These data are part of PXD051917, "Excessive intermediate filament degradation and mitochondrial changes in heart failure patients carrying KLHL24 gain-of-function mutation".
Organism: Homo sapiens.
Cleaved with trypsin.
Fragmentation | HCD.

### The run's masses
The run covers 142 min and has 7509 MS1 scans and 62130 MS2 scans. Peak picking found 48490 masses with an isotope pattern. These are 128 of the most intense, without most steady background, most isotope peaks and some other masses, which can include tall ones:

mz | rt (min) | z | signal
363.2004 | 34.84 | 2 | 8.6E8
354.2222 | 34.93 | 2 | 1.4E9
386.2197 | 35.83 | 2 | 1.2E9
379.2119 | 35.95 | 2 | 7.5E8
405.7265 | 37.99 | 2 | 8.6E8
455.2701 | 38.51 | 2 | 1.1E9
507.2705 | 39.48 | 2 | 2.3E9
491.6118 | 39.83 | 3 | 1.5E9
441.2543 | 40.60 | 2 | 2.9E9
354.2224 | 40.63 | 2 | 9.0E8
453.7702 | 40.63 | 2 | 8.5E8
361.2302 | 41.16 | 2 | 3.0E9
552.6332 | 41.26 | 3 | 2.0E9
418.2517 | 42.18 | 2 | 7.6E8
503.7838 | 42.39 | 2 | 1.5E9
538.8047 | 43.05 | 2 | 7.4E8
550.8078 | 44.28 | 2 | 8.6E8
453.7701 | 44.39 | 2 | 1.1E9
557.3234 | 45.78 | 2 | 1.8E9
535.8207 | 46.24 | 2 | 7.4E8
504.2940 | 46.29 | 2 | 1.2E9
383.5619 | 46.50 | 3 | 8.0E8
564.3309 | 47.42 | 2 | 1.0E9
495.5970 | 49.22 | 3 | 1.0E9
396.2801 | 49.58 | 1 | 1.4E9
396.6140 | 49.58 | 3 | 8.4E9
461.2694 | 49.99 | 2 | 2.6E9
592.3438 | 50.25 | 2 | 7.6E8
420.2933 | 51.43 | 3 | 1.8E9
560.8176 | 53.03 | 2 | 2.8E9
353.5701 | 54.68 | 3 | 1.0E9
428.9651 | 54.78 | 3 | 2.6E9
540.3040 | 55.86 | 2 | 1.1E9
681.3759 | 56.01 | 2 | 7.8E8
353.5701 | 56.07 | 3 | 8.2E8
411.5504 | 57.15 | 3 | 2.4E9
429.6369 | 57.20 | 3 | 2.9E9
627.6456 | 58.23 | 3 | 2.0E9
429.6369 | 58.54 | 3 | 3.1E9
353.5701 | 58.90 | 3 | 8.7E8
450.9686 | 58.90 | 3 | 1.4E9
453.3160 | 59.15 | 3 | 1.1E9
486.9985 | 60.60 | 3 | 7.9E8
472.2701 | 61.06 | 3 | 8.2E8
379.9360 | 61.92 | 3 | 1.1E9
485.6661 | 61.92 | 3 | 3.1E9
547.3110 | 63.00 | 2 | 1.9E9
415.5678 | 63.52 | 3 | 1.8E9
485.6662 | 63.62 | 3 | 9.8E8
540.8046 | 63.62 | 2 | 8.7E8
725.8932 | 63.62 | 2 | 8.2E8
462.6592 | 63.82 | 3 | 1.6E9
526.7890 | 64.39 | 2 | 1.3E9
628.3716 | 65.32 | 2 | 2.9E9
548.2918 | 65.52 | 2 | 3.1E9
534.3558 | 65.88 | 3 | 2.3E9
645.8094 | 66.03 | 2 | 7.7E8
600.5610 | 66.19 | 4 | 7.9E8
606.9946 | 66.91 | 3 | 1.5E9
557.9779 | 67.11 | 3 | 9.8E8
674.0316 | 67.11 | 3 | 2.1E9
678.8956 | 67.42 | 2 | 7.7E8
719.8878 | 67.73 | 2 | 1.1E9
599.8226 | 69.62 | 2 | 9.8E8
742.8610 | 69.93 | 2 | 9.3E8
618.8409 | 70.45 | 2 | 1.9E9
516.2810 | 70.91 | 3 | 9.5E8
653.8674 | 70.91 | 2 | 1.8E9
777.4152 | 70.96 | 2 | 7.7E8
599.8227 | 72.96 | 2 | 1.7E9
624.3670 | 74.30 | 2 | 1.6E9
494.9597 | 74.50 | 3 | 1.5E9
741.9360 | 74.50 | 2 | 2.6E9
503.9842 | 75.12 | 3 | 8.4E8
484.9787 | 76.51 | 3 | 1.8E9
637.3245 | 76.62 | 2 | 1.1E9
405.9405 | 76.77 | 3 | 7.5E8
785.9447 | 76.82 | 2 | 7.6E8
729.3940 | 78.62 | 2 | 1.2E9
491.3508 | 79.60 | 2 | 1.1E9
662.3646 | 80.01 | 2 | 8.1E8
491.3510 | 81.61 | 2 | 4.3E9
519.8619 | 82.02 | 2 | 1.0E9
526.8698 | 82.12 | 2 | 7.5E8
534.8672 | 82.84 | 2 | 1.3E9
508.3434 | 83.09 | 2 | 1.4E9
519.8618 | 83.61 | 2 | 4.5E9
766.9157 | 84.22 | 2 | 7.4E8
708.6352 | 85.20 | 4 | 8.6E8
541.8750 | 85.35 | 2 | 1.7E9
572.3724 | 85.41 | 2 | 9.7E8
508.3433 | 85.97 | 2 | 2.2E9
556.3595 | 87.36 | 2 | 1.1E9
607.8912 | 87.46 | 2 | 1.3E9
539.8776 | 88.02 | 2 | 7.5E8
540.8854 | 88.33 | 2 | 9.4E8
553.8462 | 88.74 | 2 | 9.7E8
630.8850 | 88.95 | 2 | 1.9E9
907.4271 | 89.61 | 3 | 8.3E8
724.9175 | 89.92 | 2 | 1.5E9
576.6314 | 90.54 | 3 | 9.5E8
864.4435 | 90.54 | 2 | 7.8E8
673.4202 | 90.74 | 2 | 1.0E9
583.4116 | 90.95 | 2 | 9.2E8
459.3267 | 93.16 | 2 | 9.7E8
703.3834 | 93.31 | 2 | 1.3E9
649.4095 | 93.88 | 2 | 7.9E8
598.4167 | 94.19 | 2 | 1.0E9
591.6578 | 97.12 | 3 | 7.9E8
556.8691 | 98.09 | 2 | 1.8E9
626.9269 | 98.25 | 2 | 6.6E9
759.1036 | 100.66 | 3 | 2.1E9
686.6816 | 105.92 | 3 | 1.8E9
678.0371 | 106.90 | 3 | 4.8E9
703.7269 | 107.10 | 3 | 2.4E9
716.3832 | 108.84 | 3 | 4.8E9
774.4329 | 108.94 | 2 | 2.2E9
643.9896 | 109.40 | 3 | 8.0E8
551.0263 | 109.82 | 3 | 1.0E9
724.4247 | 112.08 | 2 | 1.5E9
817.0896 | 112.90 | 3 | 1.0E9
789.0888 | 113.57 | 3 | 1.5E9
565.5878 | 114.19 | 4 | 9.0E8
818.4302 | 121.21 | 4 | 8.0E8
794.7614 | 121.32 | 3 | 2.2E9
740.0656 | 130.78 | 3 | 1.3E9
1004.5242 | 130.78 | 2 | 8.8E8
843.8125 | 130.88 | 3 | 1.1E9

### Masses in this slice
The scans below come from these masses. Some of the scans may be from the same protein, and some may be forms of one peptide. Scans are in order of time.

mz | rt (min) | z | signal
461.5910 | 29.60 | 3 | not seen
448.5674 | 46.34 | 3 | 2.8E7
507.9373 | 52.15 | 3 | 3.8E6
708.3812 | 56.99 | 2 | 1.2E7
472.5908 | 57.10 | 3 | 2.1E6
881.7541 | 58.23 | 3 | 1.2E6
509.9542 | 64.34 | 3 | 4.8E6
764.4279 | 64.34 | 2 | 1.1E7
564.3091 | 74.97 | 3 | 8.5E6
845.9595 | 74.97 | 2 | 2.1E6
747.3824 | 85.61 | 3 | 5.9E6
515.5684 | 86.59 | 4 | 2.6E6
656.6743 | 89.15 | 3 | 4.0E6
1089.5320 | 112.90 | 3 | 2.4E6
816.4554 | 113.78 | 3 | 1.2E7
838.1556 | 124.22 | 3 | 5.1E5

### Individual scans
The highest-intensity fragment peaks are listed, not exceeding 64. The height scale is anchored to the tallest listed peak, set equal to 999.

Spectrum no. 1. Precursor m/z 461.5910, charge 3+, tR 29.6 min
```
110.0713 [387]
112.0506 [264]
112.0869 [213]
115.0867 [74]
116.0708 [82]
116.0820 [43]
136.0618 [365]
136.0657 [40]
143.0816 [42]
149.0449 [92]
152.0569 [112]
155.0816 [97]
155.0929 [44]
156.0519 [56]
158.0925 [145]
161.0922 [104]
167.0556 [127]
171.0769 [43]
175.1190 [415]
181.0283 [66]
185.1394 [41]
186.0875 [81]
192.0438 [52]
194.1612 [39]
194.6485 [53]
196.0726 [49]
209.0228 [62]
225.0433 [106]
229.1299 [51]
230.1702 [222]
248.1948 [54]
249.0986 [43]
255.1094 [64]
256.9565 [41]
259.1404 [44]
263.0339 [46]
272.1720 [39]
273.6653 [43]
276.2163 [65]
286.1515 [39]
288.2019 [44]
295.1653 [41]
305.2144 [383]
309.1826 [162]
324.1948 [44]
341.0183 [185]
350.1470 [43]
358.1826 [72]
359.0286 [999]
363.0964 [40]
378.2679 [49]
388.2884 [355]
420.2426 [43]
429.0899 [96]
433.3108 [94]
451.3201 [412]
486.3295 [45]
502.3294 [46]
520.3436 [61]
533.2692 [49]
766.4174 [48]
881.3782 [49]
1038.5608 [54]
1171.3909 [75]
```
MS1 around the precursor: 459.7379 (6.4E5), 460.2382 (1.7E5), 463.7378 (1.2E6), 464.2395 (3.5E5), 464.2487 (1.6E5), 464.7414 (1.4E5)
Leading candidate: no reliable match

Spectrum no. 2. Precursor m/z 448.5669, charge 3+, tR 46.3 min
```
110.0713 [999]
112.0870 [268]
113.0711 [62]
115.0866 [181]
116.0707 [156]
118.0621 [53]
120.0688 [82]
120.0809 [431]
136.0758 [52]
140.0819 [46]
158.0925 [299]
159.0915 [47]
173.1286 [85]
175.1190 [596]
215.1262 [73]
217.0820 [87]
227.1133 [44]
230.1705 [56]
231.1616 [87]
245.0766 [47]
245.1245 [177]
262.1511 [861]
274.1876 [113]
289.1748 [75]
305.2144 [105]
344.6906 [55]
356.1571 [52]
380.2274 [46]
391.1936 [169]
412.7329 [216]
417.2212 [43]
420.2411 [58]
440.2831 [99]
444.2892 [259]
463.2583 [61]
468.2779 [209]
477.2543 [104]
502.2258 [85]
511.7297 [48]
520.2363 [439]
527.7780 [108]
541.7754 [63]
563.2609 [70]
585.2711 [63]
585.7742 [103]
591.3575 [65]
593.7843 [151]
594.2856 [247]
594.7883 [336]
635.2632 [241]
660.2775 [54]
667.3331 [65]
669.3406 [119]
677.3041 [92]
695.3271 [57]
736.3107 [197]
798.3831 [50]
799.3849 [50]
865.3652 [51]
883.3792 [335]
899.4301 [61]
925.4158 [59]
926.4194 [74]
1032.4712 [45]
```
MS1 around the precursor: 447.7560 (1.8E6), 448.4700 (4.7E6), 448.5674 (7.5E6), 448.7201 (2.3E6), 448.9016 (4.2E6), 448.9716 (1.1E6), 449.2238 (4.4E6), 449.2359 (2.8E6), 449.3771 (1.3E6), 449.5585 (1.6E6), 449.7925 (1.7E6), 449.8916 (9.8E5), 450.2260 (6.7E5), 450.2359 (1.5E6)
Leading candidate: (+304.21)-RFTDEESR
P(correct): 0.99
Could also be: none
Protein: Bcl-2-associated transcription factor 1 (BCLAF1, Q9NYF8)
Ion assignments:
175.1190,y1 +R
262.1511,y2 +S
391.1936,y3 +E
520.2363,y4 +E
635.2632,y5 +D
736.3107,y6 +T
883.3792,y7 +F
231.1616,b1²⁺ +(+304.21)-R
412.7329,b4²⁺ +FTD
477.2543,b5²⁺ +E
541.7754,b6²⁺ +E
158.0925,y1-NH3
245.1245,y2-NH3
502.2258,y4-H2O
865.3652,y7-H2O
591.3575,b2-NH3
217.0820,internal TD
245.0766,internal DE
112.0870,immonium R-NH3
120.0809,immonium F
305.2144,cleaved tag

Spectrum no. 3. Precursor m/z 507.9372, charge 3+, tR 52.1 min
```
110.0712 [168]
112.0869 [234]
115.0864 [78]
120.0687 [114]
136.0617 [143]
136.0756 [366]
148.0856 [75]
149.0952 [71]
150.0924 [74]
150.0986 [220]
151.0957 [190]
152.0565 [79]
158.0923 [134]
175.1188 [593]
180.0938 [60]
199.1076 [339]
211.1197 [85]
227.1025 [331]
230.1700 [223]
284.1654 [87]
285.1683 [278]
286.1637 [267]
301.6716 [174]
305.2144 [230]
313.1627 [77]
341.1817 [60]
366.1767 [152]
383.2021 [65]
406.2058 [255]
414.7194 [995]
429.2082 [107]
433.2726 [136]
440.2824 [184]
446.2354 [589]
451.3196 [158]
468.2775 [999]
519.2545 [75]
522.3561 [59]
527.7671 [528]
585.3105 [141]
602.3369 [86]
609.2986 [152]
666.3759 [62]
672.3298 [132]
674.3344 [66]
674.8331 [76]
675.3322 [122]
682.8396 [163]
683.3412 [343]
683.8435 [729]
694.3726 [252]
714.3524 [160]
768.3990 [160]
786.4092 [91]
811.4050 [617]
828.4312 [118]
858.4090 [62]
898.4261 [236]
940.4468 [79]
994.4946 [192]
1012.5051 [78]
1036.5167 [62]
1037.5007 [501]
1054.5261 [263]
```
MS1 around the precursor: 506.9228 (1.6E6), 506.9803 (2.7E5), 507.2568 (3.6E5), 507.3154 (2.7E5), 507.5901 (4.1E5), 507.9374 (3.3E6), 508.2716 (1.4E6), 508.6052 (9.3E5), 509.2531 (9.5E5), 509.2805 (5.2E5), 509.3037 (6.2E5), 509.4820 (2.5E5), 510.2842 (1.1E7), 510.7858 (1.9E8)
Leading candidate: (+304.21)-YPEPERPSSR
P(correct): 0.99
Could also be: none
Protein: Protein transport protein Sec16A (SEC16A, O15027)
Ion assignments:
175.1188,y1 +R
446.2354,y4 +PSS
602.3369,y5 +R
301.6716,y5²⁺
828.4312,y7 +PE
414.7194,y7²⁺
1054.5261,y9 +PE
527.7671,y9²⁺
468.2775,b1 +(+304.21)-Y
694.3726,b3 +PE
158.0923,y1-NH3
429.2082,y4-NH3
585.3105,y5-NH3
714.3524,y6-NH3
811.4050,y7-NH3
406.2058,y7-NH3²⁺
940.4468,y8-NH3
1036.5167,y9-H2O
1037.5007,y9-NH3
519.2545,y9-NH3²⁺
440.2824,a1
666.3759,a3
199.1076,internal PE-CO
227.1025,internal PE
383.2021,internal PER
609.2986,internal PEPER
112.0869,immonium R-NH3
136.0756,immonium Y
305.2144,cleaved tag

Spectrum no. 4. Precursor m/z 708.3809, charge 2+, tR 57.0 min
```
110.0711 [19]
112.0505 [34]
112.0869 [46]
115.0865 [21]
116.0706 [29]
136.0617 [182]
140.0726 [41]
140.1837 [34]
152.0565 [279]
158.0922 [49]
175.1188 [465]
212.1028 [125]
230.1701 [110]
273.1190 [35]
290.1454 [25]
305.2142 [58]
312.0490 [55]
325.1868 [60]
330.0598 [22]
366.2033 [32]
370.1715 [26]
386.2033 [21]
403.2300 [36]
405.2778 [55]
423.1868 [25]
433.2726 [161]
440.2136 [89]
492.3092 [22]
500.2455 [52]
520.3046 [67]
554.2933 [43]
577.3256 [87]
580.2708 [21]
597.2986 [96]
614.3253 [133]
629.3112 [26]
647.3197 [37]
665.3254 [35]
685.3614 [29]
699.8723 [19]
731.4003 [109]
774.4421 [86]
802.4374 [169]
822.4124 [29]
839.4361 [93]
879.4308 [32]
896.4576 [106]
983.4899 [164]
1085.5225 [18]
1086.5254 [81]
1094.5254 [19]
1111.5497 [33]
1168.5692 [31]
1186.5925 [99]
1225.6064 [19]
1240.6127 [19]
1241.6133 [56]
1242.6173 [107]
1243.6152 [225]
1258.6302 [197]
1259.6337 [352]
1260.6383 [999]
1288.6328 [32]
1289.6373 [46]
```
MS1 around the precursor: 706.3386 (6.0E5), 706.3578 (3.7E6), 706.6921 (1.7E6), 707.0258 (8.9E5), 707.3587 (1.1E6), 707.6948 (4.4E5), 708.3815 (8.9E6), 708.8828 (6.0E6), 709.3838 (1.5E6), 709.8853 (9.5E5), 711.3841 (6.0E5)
Leading candidate: (+304.21)-QSGPGAPNLDR
P(correct): 0.99
Could also be: none
Protein: Protein transport protein Sec16A (SEC16A, O15027)
Ion assignments:
175.1188,y1 +R
290.1454,y2 +D
403.2300,y3 +L
614.3253,y5 +PN
685.3614,y6 +A
839.4361,y8 +PG
896.4576,y9 +G
983.4899,y10 +S
433.2726,b1 +(+304.21)-Q
520.3046,b2 +S
577.3256,b3 +G
731.4003,b5 +PG
802.4374,b6 +A
158.0922,y1-NH3
273.1190,y2-NH3
386.2033,y3-NH3
500.2455,y4-NH3
597.2986,y5-NH3
822.4124,y8-NH3
879.4308,y9-NH3
405.2778,a1
492.3092,a2
774.4421,a6
699.8723,parent-NH3²⁺
212.1028,internal GPG
325.1868,internal PNL
440.2136,internal PNLD
112.0869,immonium R-NH3
305.2142,cleaved tag

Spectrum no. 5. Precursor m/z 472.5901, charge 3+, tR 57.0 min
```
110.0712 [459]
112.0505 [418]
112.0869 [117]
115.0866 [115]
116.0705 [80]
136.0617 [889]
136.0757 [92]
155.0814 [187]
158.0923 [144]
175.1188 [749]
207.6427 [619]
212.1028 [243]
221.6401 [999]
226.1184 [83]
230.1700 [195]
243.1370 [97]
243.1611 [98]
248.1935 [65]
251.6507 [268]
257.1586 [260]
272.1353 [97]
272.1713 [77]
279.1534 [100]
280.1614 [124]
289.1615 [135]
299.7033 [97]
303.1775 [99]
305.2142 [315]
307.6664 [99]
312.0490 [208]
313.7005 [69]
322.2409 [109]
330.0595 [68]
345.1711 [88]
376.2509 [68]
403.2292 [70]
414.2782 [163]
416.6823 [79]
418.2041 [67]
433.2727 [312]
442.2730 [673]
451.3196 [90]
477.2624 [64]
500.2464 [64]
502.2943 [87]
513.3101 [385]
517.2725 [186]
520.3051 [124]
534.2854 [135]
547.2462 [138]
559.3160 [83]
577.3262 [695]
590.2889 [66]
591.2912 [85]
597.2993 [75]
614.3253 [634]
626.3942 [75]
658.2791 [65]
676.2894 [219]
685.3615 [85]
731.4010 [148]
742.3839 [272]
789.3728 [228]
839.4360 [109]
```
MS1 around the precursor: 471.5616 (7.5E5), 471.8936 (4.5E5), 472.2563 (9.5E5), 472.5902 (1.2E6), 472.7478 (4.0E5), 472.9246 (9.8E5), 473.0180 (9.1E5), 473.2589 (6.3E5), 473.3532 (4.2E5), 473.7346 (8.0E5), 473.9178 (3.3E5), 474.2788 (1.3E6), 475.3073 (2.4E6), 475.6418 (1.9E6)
Same neutral mass as scan 4, at another charge and at about the same time. Shared peaks include scan 4's b2, b3, b5, y1, y3, y5, y6 and y8.
Leading candidate: (+304.21)-QSGPGAPNLDR
P(correct): 0.99
Could also be: none
Protein: Protein transport protein Sec16A (SEC16A, O15027)
Ion assignments:
175.1188,y1 +R
403.2292,y3 +LD
517.2725,y4 +N
614.3253,y5 +P
307.6664,y5²⁺
685.3615,y6 +A
742.3839,y7 +G
839.4360,y8 +P
433.2727,b1 +(+304.21)-Q
520.3051,b2 +S
577.3262,b3 +G
731.4010,b5 +PG
158.0923,y1-NH3
272.1353,y2-H2O
500.2464,y4-NH3
597.2993,y5-NH3
502.2943,b2-H2O
559.3160,b3-H2O
212.1028,internal GPG
226.1184,internal PGA
112.0869,immonium R-NH3
305.2142,cleaved tag

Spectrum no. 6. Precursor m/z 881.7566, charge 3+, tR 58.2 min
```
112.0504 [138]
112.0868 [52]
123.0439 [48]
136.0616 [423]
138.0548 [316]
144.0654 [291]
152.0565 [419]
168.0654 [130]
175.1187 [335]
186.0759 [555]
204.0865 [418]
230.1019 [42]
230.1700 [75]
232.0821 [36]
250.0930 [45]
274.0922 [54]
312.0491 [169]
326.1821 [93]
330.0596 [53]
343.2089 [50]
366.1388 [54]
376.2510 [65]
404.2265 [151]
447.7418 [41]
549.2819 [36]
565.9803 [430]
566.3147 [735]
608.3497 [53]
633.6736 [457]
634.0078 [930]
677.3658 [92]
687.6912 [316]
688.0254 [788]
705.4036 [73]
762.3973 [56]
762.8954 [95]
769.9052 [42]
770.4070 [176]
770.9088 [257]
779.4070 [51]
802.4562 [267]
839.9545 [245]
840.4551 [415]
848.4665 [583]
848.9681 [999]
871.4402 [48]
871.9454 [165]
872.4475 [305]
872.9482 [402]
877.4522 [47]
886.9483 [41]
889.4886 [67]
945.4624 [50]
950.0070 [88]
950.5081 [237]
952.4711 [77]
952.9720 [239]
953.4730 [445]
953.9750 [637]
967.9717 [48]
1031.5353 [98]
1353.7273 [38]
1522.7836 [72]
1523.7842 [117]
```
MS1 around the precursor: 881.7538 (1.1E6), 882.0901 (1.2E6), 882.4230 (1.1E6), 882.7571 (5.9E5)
Leading candidate: (+304.21)-AMSGRSPPPPAPAR with O-linked sugar of composition HexNAc1Hex1NeuAc2 (+947.323 Da); the site is not settled
P(correct): 0.90
Could also be: none
Protein: Beta-1,3-galactosyltransferase 6 (B3GALT6, Q96L58)
Ion assignments:
175.1187,y1 +R
343.2089,y3 +PA
608.3497,y6 +PPA
705.4036,y7 +P
802.4562,y8 +P
889.4886,y9 +S
376.2510,b1 +(+304.21)-A
404.2265,b5²⁺
447.7418,b6²⁺ +S
1353.7273,b11
677.3658,b11²⁺
326.1821,y3-NH3
877.4522,b6-NH3
138.0548,HexNAc fragment
144.0654,HexNAc fragment
168.0654,HexNAc-2H2O
186.0759,HexNAc-H2O
204.0865,HexNAc
274.0922,NeuAc-H2O
366.1388,HexHexNAc
565.9803,Y0³⁺
633.6736,Y1³⁺
848.4665,Y0²⁺
950.0070,Y1²⁺
112.0868,immonium R-NH3
566.3147,Y0³⁺ iso1
634.0078,Y1³⁺ iso1
848.9681,Y0²⁺ iso1

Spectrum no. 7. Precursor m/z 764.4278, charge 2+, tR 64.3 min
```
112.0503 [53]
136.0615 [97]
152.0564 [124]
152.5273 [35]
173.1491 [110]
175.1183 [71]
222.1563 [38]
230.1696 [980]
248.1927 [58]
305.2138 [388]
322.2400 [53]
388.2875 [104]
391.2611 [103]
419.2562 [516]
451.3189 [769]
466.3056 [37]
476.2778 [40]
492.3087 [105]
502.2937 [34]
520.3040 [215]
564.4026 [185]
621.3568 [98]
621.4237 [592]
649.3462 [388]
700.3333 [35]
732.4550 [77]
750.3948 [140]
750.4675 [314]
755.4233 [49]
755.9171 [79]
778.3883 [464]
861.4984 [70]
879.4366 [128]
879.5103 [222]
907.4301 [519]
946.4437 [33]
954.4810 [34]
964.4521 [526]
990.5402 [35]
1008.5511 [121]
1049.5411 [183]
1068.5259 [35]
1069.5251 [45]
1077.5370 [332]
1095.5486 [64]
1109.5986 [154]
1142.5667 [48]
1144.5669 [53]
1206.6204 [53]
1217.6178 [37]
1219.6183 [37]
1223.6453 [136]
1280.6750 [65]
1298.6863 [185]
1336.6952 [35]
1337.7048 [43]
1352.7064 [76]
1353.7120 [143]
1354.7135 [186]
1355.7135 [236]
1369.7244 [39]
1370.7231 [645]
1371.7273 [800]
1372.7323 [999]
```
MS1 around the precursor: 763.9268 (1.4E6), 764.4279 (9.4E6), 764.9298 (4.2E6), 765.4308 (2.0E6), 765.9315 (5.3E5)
Leading candidate: (+304.21)-NTEEEGLK(+304.21)
P(correct): 0.99
Could also be: none
Protein: Bcl-2-associated transcription factor 1 (BCLAF1, Q9NYF8)
Ion assignments:
451.3189,y1 +K(+304.21)
564.4026,y2 +L
621.4237,y3 +G
750.4675,y4 +E
879.5103,y5 +E
1008.5511,y6 +E
1109.5986,y7 +T
419.2562,b1 +(+304.21)-N
520.3040,b2 +T
649.3462,b3 +E
778.3883,b4 +E
907.4301,b5 +E
964.4521,b6 +G
1077.5370,b7 +L
732.4550,y4-H2O
861.4984,y5-H2O
990.5402,y6-H2O
502.2937,b2-H2O
946.4437,b6-H2O
391.2611,a1
492.3087,a2
621.3568,a3
750.3948,a4
879.4366,a5
1049.5411,a7
755.4233,parent-H2O²⁺
755.9171,parent-NH3²⁺
305.2138,cleaved tag

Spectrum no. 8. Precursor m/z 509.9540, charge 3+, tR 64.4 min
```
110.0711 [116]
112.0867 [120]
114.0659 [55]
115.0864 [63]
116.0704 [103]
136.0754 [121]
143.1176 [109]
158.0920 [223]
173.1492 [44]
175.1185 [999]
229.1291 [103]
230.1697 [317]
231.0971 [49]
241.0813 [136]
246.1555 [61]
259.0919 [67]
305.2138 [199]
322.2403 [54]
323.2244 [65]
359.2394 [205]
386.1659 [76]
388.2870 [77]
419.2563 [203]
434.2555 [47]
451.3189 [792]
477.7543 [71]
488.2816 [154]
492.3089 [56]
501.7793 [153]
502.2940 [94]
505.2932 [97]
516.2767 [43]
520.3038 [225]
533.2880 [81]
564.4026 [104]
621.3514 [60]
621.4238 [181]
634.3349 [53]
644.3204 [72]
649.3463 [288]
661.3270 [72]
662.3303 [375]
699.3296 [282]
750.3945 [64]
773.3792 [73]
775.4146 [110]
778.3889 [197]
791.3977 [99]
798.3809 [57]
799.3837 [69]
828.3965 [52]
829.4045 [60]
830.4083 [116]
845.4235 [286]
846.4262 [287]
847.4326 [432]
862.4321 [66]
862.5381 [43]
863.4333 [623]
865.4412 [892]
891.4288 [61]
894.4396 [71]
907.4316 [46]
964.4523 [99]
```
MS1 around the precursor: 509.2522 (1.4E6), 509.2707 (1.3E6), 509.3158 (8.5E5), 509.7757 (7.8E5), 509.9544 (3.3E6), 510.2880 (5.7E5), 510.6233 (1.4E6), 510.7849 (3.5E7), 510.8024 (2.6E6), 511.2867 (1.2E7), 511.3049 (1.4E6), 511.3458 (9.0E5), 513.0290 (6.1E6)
The same neutral mass as scan 7, at another charge and at about the same time. Shared peaks include scan 7's b2, b3, b4, b5, b6, y1, y2 and y3.
Leading candidate: (+304.21)-NTEEEGLK(+304.21)
P(correct): 0.99
Could also be: none
Protein: Bcl-2-associated transcription factor 1 (BCLAF1, Q9NYF8)
Ion assignments:
451.3189,y1 +K(+304.21)
564.4026,y2 +L
621.4238,y3 +G
419.2563,b1 +(+304.21)-N
520.3038,b2 +T
649.3463,b3 +E
778.3889,b4 +E
907.4316,b5 +E
964.4523,b6 +G
502.2940,b2-H2O
492.3089,a2
621.3514,a3
750.3945,a4
305.2138,cleaved tag

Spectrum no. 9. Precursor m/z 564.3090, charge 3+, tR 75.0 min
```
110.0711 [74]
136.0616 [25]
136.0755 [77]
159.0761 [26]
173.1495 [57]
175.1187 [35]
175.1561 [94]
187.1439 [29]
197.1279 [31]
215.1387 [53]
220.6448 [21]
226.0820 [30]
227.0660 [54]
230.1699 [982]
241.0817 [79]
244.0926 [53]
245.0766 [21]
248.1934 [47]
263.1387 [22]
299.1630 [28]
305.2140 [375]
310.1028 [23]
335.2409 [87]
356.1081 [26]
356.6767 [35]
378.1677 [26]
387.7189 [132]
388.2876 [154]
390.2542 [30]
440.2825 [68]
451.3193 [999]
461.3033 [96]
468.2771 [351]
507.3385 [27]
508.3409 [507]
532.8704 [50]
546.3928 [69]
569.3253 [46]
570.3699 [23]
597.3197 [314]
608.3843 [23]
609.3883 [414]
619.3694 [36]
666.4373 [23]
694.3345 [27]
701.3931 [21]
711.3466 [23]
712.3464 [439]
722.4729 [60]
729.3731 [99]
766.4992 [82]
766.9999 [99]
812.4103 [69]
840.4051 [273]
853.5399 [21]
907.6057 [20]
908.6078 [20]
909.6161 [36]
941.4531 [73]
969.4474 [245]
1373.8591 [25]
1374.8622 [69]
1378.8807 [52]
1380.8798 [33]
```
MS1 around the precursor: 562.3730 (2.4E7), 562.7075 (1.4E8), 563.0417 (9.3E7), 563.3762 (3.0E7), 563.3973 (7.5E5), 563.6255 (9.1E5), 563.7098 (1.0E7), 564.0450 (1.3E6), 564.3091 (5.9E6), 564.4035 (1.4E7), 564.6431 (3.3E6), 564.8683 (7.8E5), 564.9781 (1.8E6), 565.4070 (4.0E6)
Leading candidate: (+304.21)-YEDQELTGK(+304.21)
P(correct): 0.99
Could also be: none
Protein: Tyrosine-protein kinase BAZ1B (BAZ1B, Q9UIG0)
Ion assignments:
451.3193,y1 +K(+304.21)
508.3409,y2 +G
609.3883,y3 +T
722.4729,y4 +L
468.2771,b1 +(+304.21)-Y
597.3197,b2 +E
712.3464,b3 +D
840.4051,b4 +Q
969.4474,b5 +E
694.3345,b3-H2O
440.2825,a1
569.3253,a2
812.4103,a4
941.4531,a5
159.0761,internal TG
187.1439,internal LT-CO
197.1279,internal LT-H2O
215.1387,internal LT
227.0660,internal ED-H2O
244.0926,internal DQ
245.0766,internal ED
136.0755,immonium Y
305.2140,cleaved tag

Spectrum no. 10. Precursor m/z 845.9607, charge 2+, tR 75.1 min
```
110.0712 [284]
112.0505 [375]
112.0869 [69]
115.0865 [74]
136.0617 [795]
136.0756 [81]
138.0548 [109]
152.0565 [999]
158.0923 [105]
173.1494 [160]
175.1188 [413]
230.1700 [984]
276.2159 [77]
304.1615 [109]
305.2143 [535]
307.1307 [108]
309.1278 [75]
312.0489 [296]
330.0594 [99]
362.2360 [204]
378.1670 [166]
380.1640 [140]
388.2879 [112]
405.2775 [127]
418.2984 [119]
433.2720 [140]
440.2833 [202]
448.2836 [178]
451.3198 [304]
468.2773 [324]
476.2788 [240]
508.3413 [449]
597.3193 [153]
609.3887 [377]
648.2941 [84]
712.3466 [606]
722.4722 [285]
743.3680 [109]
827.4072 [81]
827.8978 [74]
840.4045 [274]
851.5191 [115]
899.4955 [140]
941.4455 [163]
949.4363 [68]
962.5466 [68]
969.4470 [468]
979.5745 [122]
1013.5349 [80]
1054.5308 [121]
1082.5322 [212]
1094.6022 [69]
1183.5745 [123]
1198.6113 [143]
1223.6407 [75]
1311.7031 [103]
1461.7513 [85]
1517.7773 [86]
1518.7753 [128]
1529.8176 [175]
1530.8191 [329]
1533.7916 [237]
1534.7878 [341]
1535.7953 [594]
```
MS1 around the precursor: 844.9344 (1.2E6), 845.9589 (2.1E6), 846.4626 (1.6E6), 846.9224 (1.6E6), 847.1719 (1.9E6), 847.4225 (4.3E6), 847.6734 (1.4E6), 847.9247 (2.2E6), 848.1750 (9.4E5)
The same neutral mass as scan 9, in a different charge state and at about the same time. The peaks in common include scan 9's b2, b3, b4, b5, y1, y2, y3 and y4.
Leading candidate: (+304.21)-YEDQELTGK(+304.21)
P(correct): 0.99
Could also be: none
Protein: Tyrosine-protein kinase BAZ1B (BAZ1B, Q9UIG0)
Ion assignments:
451.3198,y1 +K(+304.21)
508.3413,y2 +G
609.3887,y3 +T
722.4722,y4 +L
851.5191,y5 +E
979.5745,y6 +Q
1094.6022,y7 +D
1223.6407,y8 +E
468.2773,b1 +(+304.21)-Y
597.3193,b2 +E
712.3466,b3 +D
840.4045,b4 +Q
969.4470,b5 +E
1082.5322,b6 +L
1183.5745,b7 +T
962.5466,y6-NH3
440.2833,a1
1054.5308,a6
136.0756,immonium Y
305.2143,cleaved tag

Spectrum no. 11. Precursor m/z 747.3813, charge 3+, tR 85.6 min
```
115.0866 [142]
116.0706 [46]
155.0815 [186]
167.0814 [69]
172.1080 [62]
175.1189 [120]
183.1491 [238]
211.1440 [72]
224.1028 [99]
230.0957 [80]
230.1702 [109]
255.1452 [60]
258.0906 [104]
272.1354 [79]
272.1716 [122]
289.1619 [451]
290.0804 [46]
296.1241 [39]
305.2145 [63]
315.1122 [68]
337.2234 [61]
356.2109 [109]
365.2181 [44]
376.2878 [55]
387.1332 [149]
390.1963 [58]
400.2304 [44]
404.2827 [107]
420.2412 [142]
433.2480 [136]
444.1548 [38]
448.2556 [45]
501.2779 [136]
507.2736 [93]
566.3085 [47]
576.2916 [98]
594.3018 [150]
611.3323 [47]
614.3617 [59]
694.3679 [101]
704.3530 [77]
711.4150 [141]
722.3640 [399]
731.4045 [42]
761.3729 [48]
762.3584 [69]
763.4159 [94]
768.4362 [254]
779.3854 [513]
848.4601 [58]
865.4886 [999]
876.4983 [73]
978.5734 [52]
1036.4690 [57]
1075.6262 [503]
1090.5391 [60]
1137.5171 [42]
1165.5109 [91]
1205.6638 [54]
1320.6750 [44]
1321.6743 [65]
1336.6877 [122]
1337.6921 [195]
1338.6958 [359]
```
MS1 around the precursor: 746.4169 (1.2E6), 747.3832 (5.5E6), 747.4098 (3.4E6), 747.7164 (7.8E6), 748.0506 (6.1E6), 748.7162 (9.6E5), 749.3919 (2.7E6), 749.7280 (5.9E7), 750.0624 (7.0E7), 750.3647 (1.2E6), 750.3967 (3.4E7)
Leading candidate: (+304.21)-DSSQGPC(+57.02)EPLPGPLTQPR
P(correct): 0.99
Could also be: none
Protein: Protein transport protein Sec16A (SEC16A, O15027)
Ion assignments:
175.1189,y1 +R
272.1716,y2 +P
400.2304,y3 +Q
501.2779,y4 +T
614.3617,y5 +L
711.4150,y6 +P
356.2109,y6²⁺
768.4362,y7 +G
865.4886,y8 +P
433.2480,y8²⁺
978.5734,y9 +L
1075.6262,y10 +P
420.2412,b1 +(+304.21)-D
507.2736,b2 +S
594.3018,b3 +S
722.3640,b4 +Q
779.3854,b5 +G
1036.4690,b7 +PC(+57.02)
1165.5109,b8 +E
255.1452,y2-NH3
848.4601,y8-NH3
576.2916,b3-H2O
704.3530,b4-H2O
761.3729,b5-H2O
762.3584,b5-NH3
566.3085,a3
694.3679,a4
1137.5171,a8
155.0815,internal GP
183.1491,internal PL-CO
211.1440,internal PL
230.0957,internal PC(+57.02)-CO
258.0906,internal PC(+57.02)
290.0804,internal C(+57.02)E
315.1122,internal GPC(+57.02)
365.2181,internal PLPG
387.1332,internal PC(+57.02)E
444.1548,internal GPC(+57.02)E
305.2145,cleaved tag
Likely also present: (+304.21)-VTEELLTDNR (2+, m/z 747.41): y2 289.1619, y6 731.4045, b4 763.4159, b5 876.4983, y9 1090.5391, b8 1205.6638

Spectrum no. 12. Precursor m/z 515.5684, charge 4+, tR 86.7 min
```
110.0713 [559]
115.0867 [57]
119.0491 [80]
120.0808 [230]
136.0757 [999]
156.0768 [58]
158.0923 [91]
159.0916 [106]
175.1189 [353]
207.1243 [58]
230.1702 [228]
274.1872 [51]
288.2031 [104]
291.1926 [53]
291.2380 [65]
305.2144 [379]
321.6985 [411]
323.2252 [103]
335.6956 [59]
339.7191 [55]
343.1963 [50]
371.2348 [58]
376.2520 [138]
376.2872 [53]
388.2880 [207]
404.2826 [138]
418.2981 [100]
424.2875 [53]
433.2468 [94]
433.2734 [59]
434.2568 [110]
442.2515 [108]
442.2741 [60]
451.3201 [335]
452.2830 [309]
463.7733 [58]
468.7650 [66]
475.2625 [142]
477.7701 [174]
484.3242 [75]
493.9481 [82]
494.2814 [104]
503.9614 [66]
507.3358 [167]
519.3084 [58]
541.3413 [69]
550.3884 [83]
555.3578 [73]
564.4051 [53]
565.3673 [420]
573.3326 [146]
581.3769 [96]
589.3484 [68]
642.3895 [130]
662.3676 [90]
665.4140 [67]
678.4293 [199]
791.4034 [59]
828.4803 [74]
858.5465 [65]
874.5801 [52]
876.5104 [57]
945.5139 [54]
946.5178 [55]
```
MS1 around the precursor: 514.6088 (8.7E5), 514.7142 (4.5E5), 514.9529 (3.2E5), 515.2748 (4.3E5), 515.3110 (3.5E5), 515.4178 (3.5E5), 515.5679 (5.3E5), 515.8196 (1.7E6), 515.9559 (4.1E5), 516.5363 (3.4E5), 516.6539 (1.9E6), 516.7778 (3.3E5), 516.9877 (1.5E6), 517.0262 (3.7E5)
Leading candidate: (+304.21)-FLPHK(+304.21)YDVK(+304.21)
P(correct): 0.99
Could also be: none
Protein: Tyrosine-protein kinase BAZ1B (BAZ1B, Q9UIG0)
Ion assignments:
451.3201,y1 +K(+304.21)
550.3884,y2 +V
665.4140,y3 +D
828.4803,y4 +Y
452.2830,b1 +(+304.21)-F
565.3673,b2 +L
503.9614,b7³⁺
424.2875,a1
945.5139,internal PHK(+304.21)YD
110.0713,immonium H
120.0808,immonium F
136.0757,immonium Y
305.2144,cleaved tag
946.5178,internal PHK(+304.21)YD iso1

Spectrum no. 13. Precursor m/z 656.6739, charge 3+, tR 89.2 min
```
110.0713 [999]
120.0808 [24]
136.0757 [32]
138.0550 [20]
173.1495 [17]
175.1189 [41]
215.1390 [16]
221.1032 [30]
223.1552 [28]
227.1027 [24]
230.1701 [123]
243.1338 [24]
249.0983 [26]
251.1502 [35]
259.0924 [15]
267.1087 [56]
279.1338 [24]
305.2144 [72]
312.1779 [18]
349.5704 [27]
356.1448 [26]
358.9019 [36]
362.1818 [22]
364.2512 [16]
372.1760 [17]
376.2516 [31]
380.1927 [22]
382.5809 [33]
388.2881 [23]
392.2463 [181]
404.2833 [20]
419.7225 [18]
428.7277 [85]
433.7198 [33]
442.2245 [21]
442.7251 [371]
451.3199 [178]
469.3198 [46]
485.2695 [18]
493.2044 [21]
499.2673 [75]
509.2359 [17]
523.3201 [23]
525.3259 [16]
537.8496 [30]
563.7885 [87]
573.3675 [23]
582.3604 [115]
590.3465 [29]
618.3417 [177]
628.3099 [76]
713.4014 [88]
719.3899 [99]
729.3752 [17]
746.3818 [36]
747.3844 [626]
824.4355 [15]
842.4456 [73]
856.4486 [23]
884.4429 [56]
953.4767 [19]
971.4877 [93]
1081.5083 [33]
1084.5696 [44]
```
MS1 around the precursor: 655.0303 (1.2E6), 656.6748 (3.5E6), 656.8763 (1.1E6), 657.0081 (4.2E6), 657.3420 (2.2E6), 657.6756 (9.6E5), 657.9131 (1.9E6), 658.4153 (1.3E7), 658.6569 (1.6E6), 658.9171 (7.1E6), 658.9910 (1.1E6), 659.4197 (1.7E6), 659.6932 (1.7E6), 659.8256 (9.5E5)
Leading candidate: (+304.21)-SPEEHLEEMMK(+304.21)
P(correct): 0.99
Could also be: none
Protein: Tyrosine-protein kinase BAZ1B (BAZ1B, Q9UIG0)
Ion assignments:
451.3199,y1 +K(+304.21)
582.3604,y2 +M
713.4014,y3 +M
842.4456,y4 +E
971.4877,y5 +E
1084.5696,y6 +L
392.2463,b1 +(+304.21)-S
618.3417,b3 +PE
747.3844,b4 +E
884.4429,b5 +H
442.7251,b5²⁺
499.2673,b6²⁺ +L
563.7885,b7²⁺ +E
628.3099,b8²⁺ +E
824.4355,y4-H2O
953.4767,y5-H2O
729.3752,b4-H2O
433.7198,b5-H2O²⁺
364.2512,a1
590.3465,a3
719.3899,a4
856.4486,a5
215.1390,internal LE-CO
223.1552,internal HL-CO
227.1027,internal PE
243.1338,internal LE
249.0983,internal EH-H2O
251.1502,internal HL
259.0924,internal EE
267.1087,internal EH
356.1448,internal PEE
362.1818,internal EHL-H2O
372.1760,internal LEE
380.1927,internal EHL
493.2044,internal PEEH
509.2359,internal EEHL
110.0713,immonium H
305.2144,cleaved tag

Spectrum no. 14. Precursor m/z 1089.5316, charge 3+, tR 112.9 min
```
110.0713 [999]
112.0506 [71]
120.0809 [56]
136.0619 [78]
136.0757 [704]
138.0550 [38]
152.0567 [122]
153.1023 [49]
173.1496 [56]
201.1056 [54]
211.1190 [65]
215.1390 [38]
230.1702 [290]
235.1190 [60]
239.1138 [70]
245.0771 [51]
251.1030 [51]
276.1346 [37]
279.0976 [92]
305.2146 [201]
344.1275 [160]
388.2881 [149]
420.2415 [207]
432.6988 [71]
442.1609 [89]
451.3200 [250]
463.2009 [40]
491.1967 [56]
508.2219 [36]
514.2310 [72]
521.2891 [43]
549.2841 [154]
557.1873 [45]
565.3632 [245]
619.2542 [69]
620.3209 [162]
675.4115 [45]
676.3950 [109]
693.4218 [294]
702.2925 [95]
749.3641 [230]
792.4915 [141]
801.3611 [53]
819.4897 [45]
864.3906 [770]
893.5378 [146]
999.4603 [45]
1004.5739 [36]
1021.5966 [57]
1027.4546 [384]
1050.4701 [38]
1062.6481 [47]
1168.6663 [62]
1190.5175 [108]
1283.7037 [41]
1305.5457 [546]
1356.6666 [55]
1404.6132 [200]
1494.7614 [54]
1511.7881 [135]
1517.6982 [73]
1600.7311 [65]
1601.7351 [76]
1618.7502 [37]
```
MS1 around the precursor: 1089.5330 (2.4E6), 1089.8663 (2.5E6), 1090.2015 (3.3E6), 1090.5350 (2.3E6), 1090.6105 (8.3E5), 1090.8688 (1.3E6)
Leading candidate: (+304.21)-DEAEDYYDVITHPMDFQTVQNK(+304.21)
P(correct): 0.99
Could also be: none
Protein: Tyrosine-protein kinase BAZ1B (BAZ1B, Q9UIG0)
Ion assignments:
451.3200,y1 +K(+304.21)
565.3632,y2 +N
693.4218,y3 +Q
792.4915,y4 +V
893.5378,y5 +T
1021.5966,y6 +Q
1168.6663,y7 +F
1283.7037,y8 +D
1511.7881,y10 +PM
420.2415,b1 +(+304.21)-D
549.2841,b2 +E
620.3209,b3 +A
749.3641,b4 +E
864.3906,b5 +D
1027.4546,b6 +Y
1190.5175,b7 +Y
1305.5457,b8 +D
1404.6132,b9 +V
1517.6982,b10 +I
1618.7502,b11 +T
675.4115,y3-H2O
676.3950,y3-NH3
1004.5739,y6-NH3
1494.7614,y10-NH3
1600.7311,b11-H2O
521.2891,a2
999.4603,a6
211.1190,internal TH-CO
215.1390,internal IT
235.1190,internal HP
239.1138,internal TH
245.0771,internal ED
251.1030,internal DY-CO
276.1346,internal FQ
279.0976,internal DY
344.1275,internal PMD
442.1609,internal DYY
491.1967,internal PMDF
557.1873,internal DYYD
619.2542,internal PMDFQ
110.0713,immonium H
120.0809,immonium F
136.0757,immonium Y
305.2146,cleaved tag
1601.7351,b11-H2O iso1

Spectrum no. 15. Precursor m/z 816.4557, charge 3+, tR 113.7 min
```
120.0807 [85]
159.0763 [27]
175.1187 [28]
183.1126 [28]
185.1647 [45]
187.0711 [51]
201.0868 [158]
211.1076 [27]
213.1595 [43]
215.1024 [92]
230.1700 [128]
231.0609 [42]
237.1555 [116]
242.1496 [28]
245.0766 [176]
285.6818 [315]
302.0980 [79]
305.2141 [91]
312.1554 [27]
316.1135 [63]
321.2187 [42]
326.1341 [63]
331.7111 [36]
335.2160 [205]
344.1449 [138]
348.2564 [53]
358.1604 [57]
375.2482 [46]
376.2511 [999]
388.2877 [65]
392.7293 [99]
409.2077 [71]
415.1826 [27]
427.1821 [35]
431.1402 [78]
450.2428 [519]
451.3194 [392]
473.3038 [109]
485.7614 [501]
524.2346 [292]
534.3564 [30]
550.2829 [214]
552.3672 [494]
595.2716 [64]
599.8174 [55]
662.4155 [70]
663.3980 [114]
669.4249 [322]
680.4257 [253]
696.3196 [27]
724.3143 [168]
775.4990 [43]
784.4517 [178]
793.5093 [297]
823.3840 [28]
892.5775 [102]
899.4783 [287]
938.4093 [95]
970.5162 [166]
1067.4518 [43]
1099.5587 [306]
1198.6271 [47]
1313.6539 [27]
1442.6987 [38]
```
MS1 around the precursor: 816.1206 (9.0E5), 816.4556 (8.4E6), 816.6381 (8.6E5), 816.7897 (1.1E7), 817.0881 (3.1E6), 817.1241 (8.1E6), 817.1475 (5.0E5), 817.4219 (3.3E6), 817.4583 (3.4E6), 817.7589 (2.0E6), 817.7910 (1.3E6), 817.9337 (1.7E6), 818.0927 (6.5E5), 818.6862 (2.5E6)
Leading candidate: (+304.21)-APPVDDAEVDELVLQTK(+304.21)
P(correct): 0.99
Could also be: none
Protein: Tyrosine-protein kinase BAZ1B (BAZ1B, Q9UIG0)
Ion assignments:
451.3194,y1 +K(+304.21)
552.3672,y2 +T
680.4257,y3 +Q
793.5093,y4 +L
892.5775,y5 +V
376.2511,b1 +(+304.21)-A
473.3038,b2 +P
669.4249,b4 +PV
784.4517,b5 +D
899.4783,b6 +D
970.5162,b7 +A
1099.5587,b8 +E
1198.6271,b9 +V
1313.6539,b10 +D
1442.6987,b11 +E
534.3564,y2-H2O
662.4155,y3-H2O
663.3980,y3-NH3
331.7111,y3-H2O²⁺
775.4990,y4-H2O
348.2564,a1
159.0763,internal DA-CO
185.1647,internal LV-CO
187.0711,internal DA
201.0868,internal AE
213.1595,internal LV
215.1024,internal VD
231.0609,internal DD
242.1496,internal LQ
245.0766,internal DE
302.0980,internal DDA
312.1554,internal PVD
316.1135,internal DAE
326.1341,internal EVD-H2O
344.1449,internal EVD
358.1604,internal DEL
409.2077,internal PPVD
415.1826,internal DAEV
427.1821,internal PVDD
431.1402,internal DDAE
524.2346,internal PPVDD
595.2716,internal PPVDDA
305.2141,cleaved tag

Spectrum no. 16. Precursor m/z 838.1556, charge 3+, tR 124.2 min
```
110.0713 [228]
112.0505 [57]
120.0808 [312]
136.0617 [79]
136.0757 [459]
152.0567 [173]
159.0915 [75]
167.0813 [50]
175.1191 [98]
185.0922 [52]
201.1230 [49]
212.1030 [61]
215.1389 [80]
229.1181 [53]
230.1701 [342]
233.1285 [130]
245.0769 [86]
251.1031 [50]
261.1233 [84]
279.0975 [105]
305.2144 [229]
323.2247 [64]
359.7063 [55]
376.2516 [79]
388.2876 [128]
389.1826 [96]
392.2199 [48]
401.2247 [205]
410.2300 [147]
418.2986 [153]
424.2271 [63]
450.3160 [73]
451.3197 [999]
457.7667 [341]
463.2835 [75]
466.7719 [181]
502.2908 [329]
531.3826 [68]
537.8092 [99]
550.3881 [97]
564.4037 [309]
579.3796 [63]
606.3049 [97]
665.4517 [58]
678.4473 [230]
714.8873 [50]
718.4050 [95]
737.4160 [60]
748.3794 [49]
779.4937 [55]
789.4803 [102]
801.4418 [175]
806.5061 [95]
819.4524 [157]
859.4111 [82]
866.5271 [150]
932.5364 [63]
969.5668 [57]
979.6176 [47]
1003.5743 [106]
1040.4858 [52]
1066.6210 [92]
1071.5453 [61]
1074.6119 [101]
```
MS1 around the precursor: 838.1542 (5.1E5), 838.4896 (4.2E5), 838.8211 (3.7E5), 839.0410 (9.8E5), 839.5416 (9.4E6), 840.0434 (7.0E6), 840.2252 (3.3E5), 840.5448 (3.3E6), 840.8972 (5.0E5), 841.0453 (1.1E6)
Leading candidate: (+304.21)-ASPSATLAALTGSTISNTLK(+304.21)
P(correct): 0.99
Could also be: none
Protein: Isoform 5 of Probable E3 ubiquitin-protein ligase HECTD4 (HECTD4, Q9Y4D8-5) (or a close relative)
Ion assignments:
451.3197,y1 +K(+304.21)
564.4037,y2 +L
665.4517,y3 +T
779.4937,y4 +N
866.5271,y5 +S
979.6176,y6 +I
376.2516,b1 +(+304.21)-A
463.2835,b2 +S
718.4050,b5 +PSA
819.4524,b6 +T
932.5364,b7 +L
1003.5743,b8 +A
1074.6119,b9 +A
801.4418,b6-H2O
305.2144,cleaved tag

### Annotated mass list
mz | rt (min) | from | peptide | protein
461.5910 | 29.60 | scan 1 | no label | -
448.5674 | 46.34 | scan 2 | (+304.21)-RFTDEESR | BCLAF1
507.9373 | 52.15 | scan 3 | (+304.21)-YPEPERPSSR | SEC16A
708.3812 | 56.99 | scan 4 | (+304.21)-QSGPGAPNLDR | SEC16A
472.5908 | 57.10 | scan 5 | (+304.21)-QSGPGAPNLDR | SEC16A
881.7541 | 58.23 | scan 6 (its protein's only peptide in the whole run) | (+304.21)-AMSGRSPPPPAPAR and O-linked sugar of composition HexNAc1Hex1NeuAc2 (+947.323 Da), position not fixed by the fragments | B3GALT6 (rests on one peptide)
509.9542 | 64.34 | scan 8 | (+304.21)-NTEEEGLK(+304.21) | BCLAF1
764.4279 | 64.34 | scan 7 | (+304.21)-NTEEEGLK(+304.21) | BCLAF1
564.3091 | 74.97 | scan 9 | (+304.21)-YEDQELTGK(+304.21) | BAZ1B
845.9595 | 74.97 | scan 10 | (+304.21)-YEDQELTGK(+304.21) | BAZ1B
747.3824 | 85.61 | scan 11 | (+304.21)-DSSQGPC(+57.02)EPLPGPLTQPR | SEC16A
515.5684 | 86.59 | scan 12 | (+304.21)-FLPHK(+304.21)YDVK(+304.21) | BAZ1B
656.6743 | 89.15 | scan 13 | (+304.21)-SPEEHLEEMMK(+304.21) | BAZ1B
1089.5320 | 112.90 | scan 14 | (+304.21)-DEAEDYYDVITHPMDFQTVQNK(+304.21) | BAZ1B
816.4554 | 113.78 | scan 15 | (+304.21)-APPVDDAEVDELVLQTK(+304.21) | BAZ1B
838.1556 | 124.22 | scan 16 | (+304.21)-ASPSATLAALTGSTISNTLK(+304.21) | HECTD4 (or a close relative)

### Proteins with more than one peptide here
- Scans 2, 7 and 8: 2 peptides of Bcl-2-associated transcription factor 1 (BCLAF1, Q9NYF8). These scans cover residues 339-346 and 430-437 of its 920 residues.
- Scans 3, 4, 5 and 11: 3 peptides of Protein transport protein Sec16A (SEC16A, O15027). These scans cover residues 101-118, 1029-1039 and 1215-1224 of its 2357 residues.
- Scans 9, 10, 12, 13, 14 and 15: 5 peptides of Tyrosine-protein kinase BAZ1B (BAZ1B, Q9UIG0). These scans cover residues 217-225, 361-371, 580-588, 1319-1335 and 1371-1392 of its 1483 residues.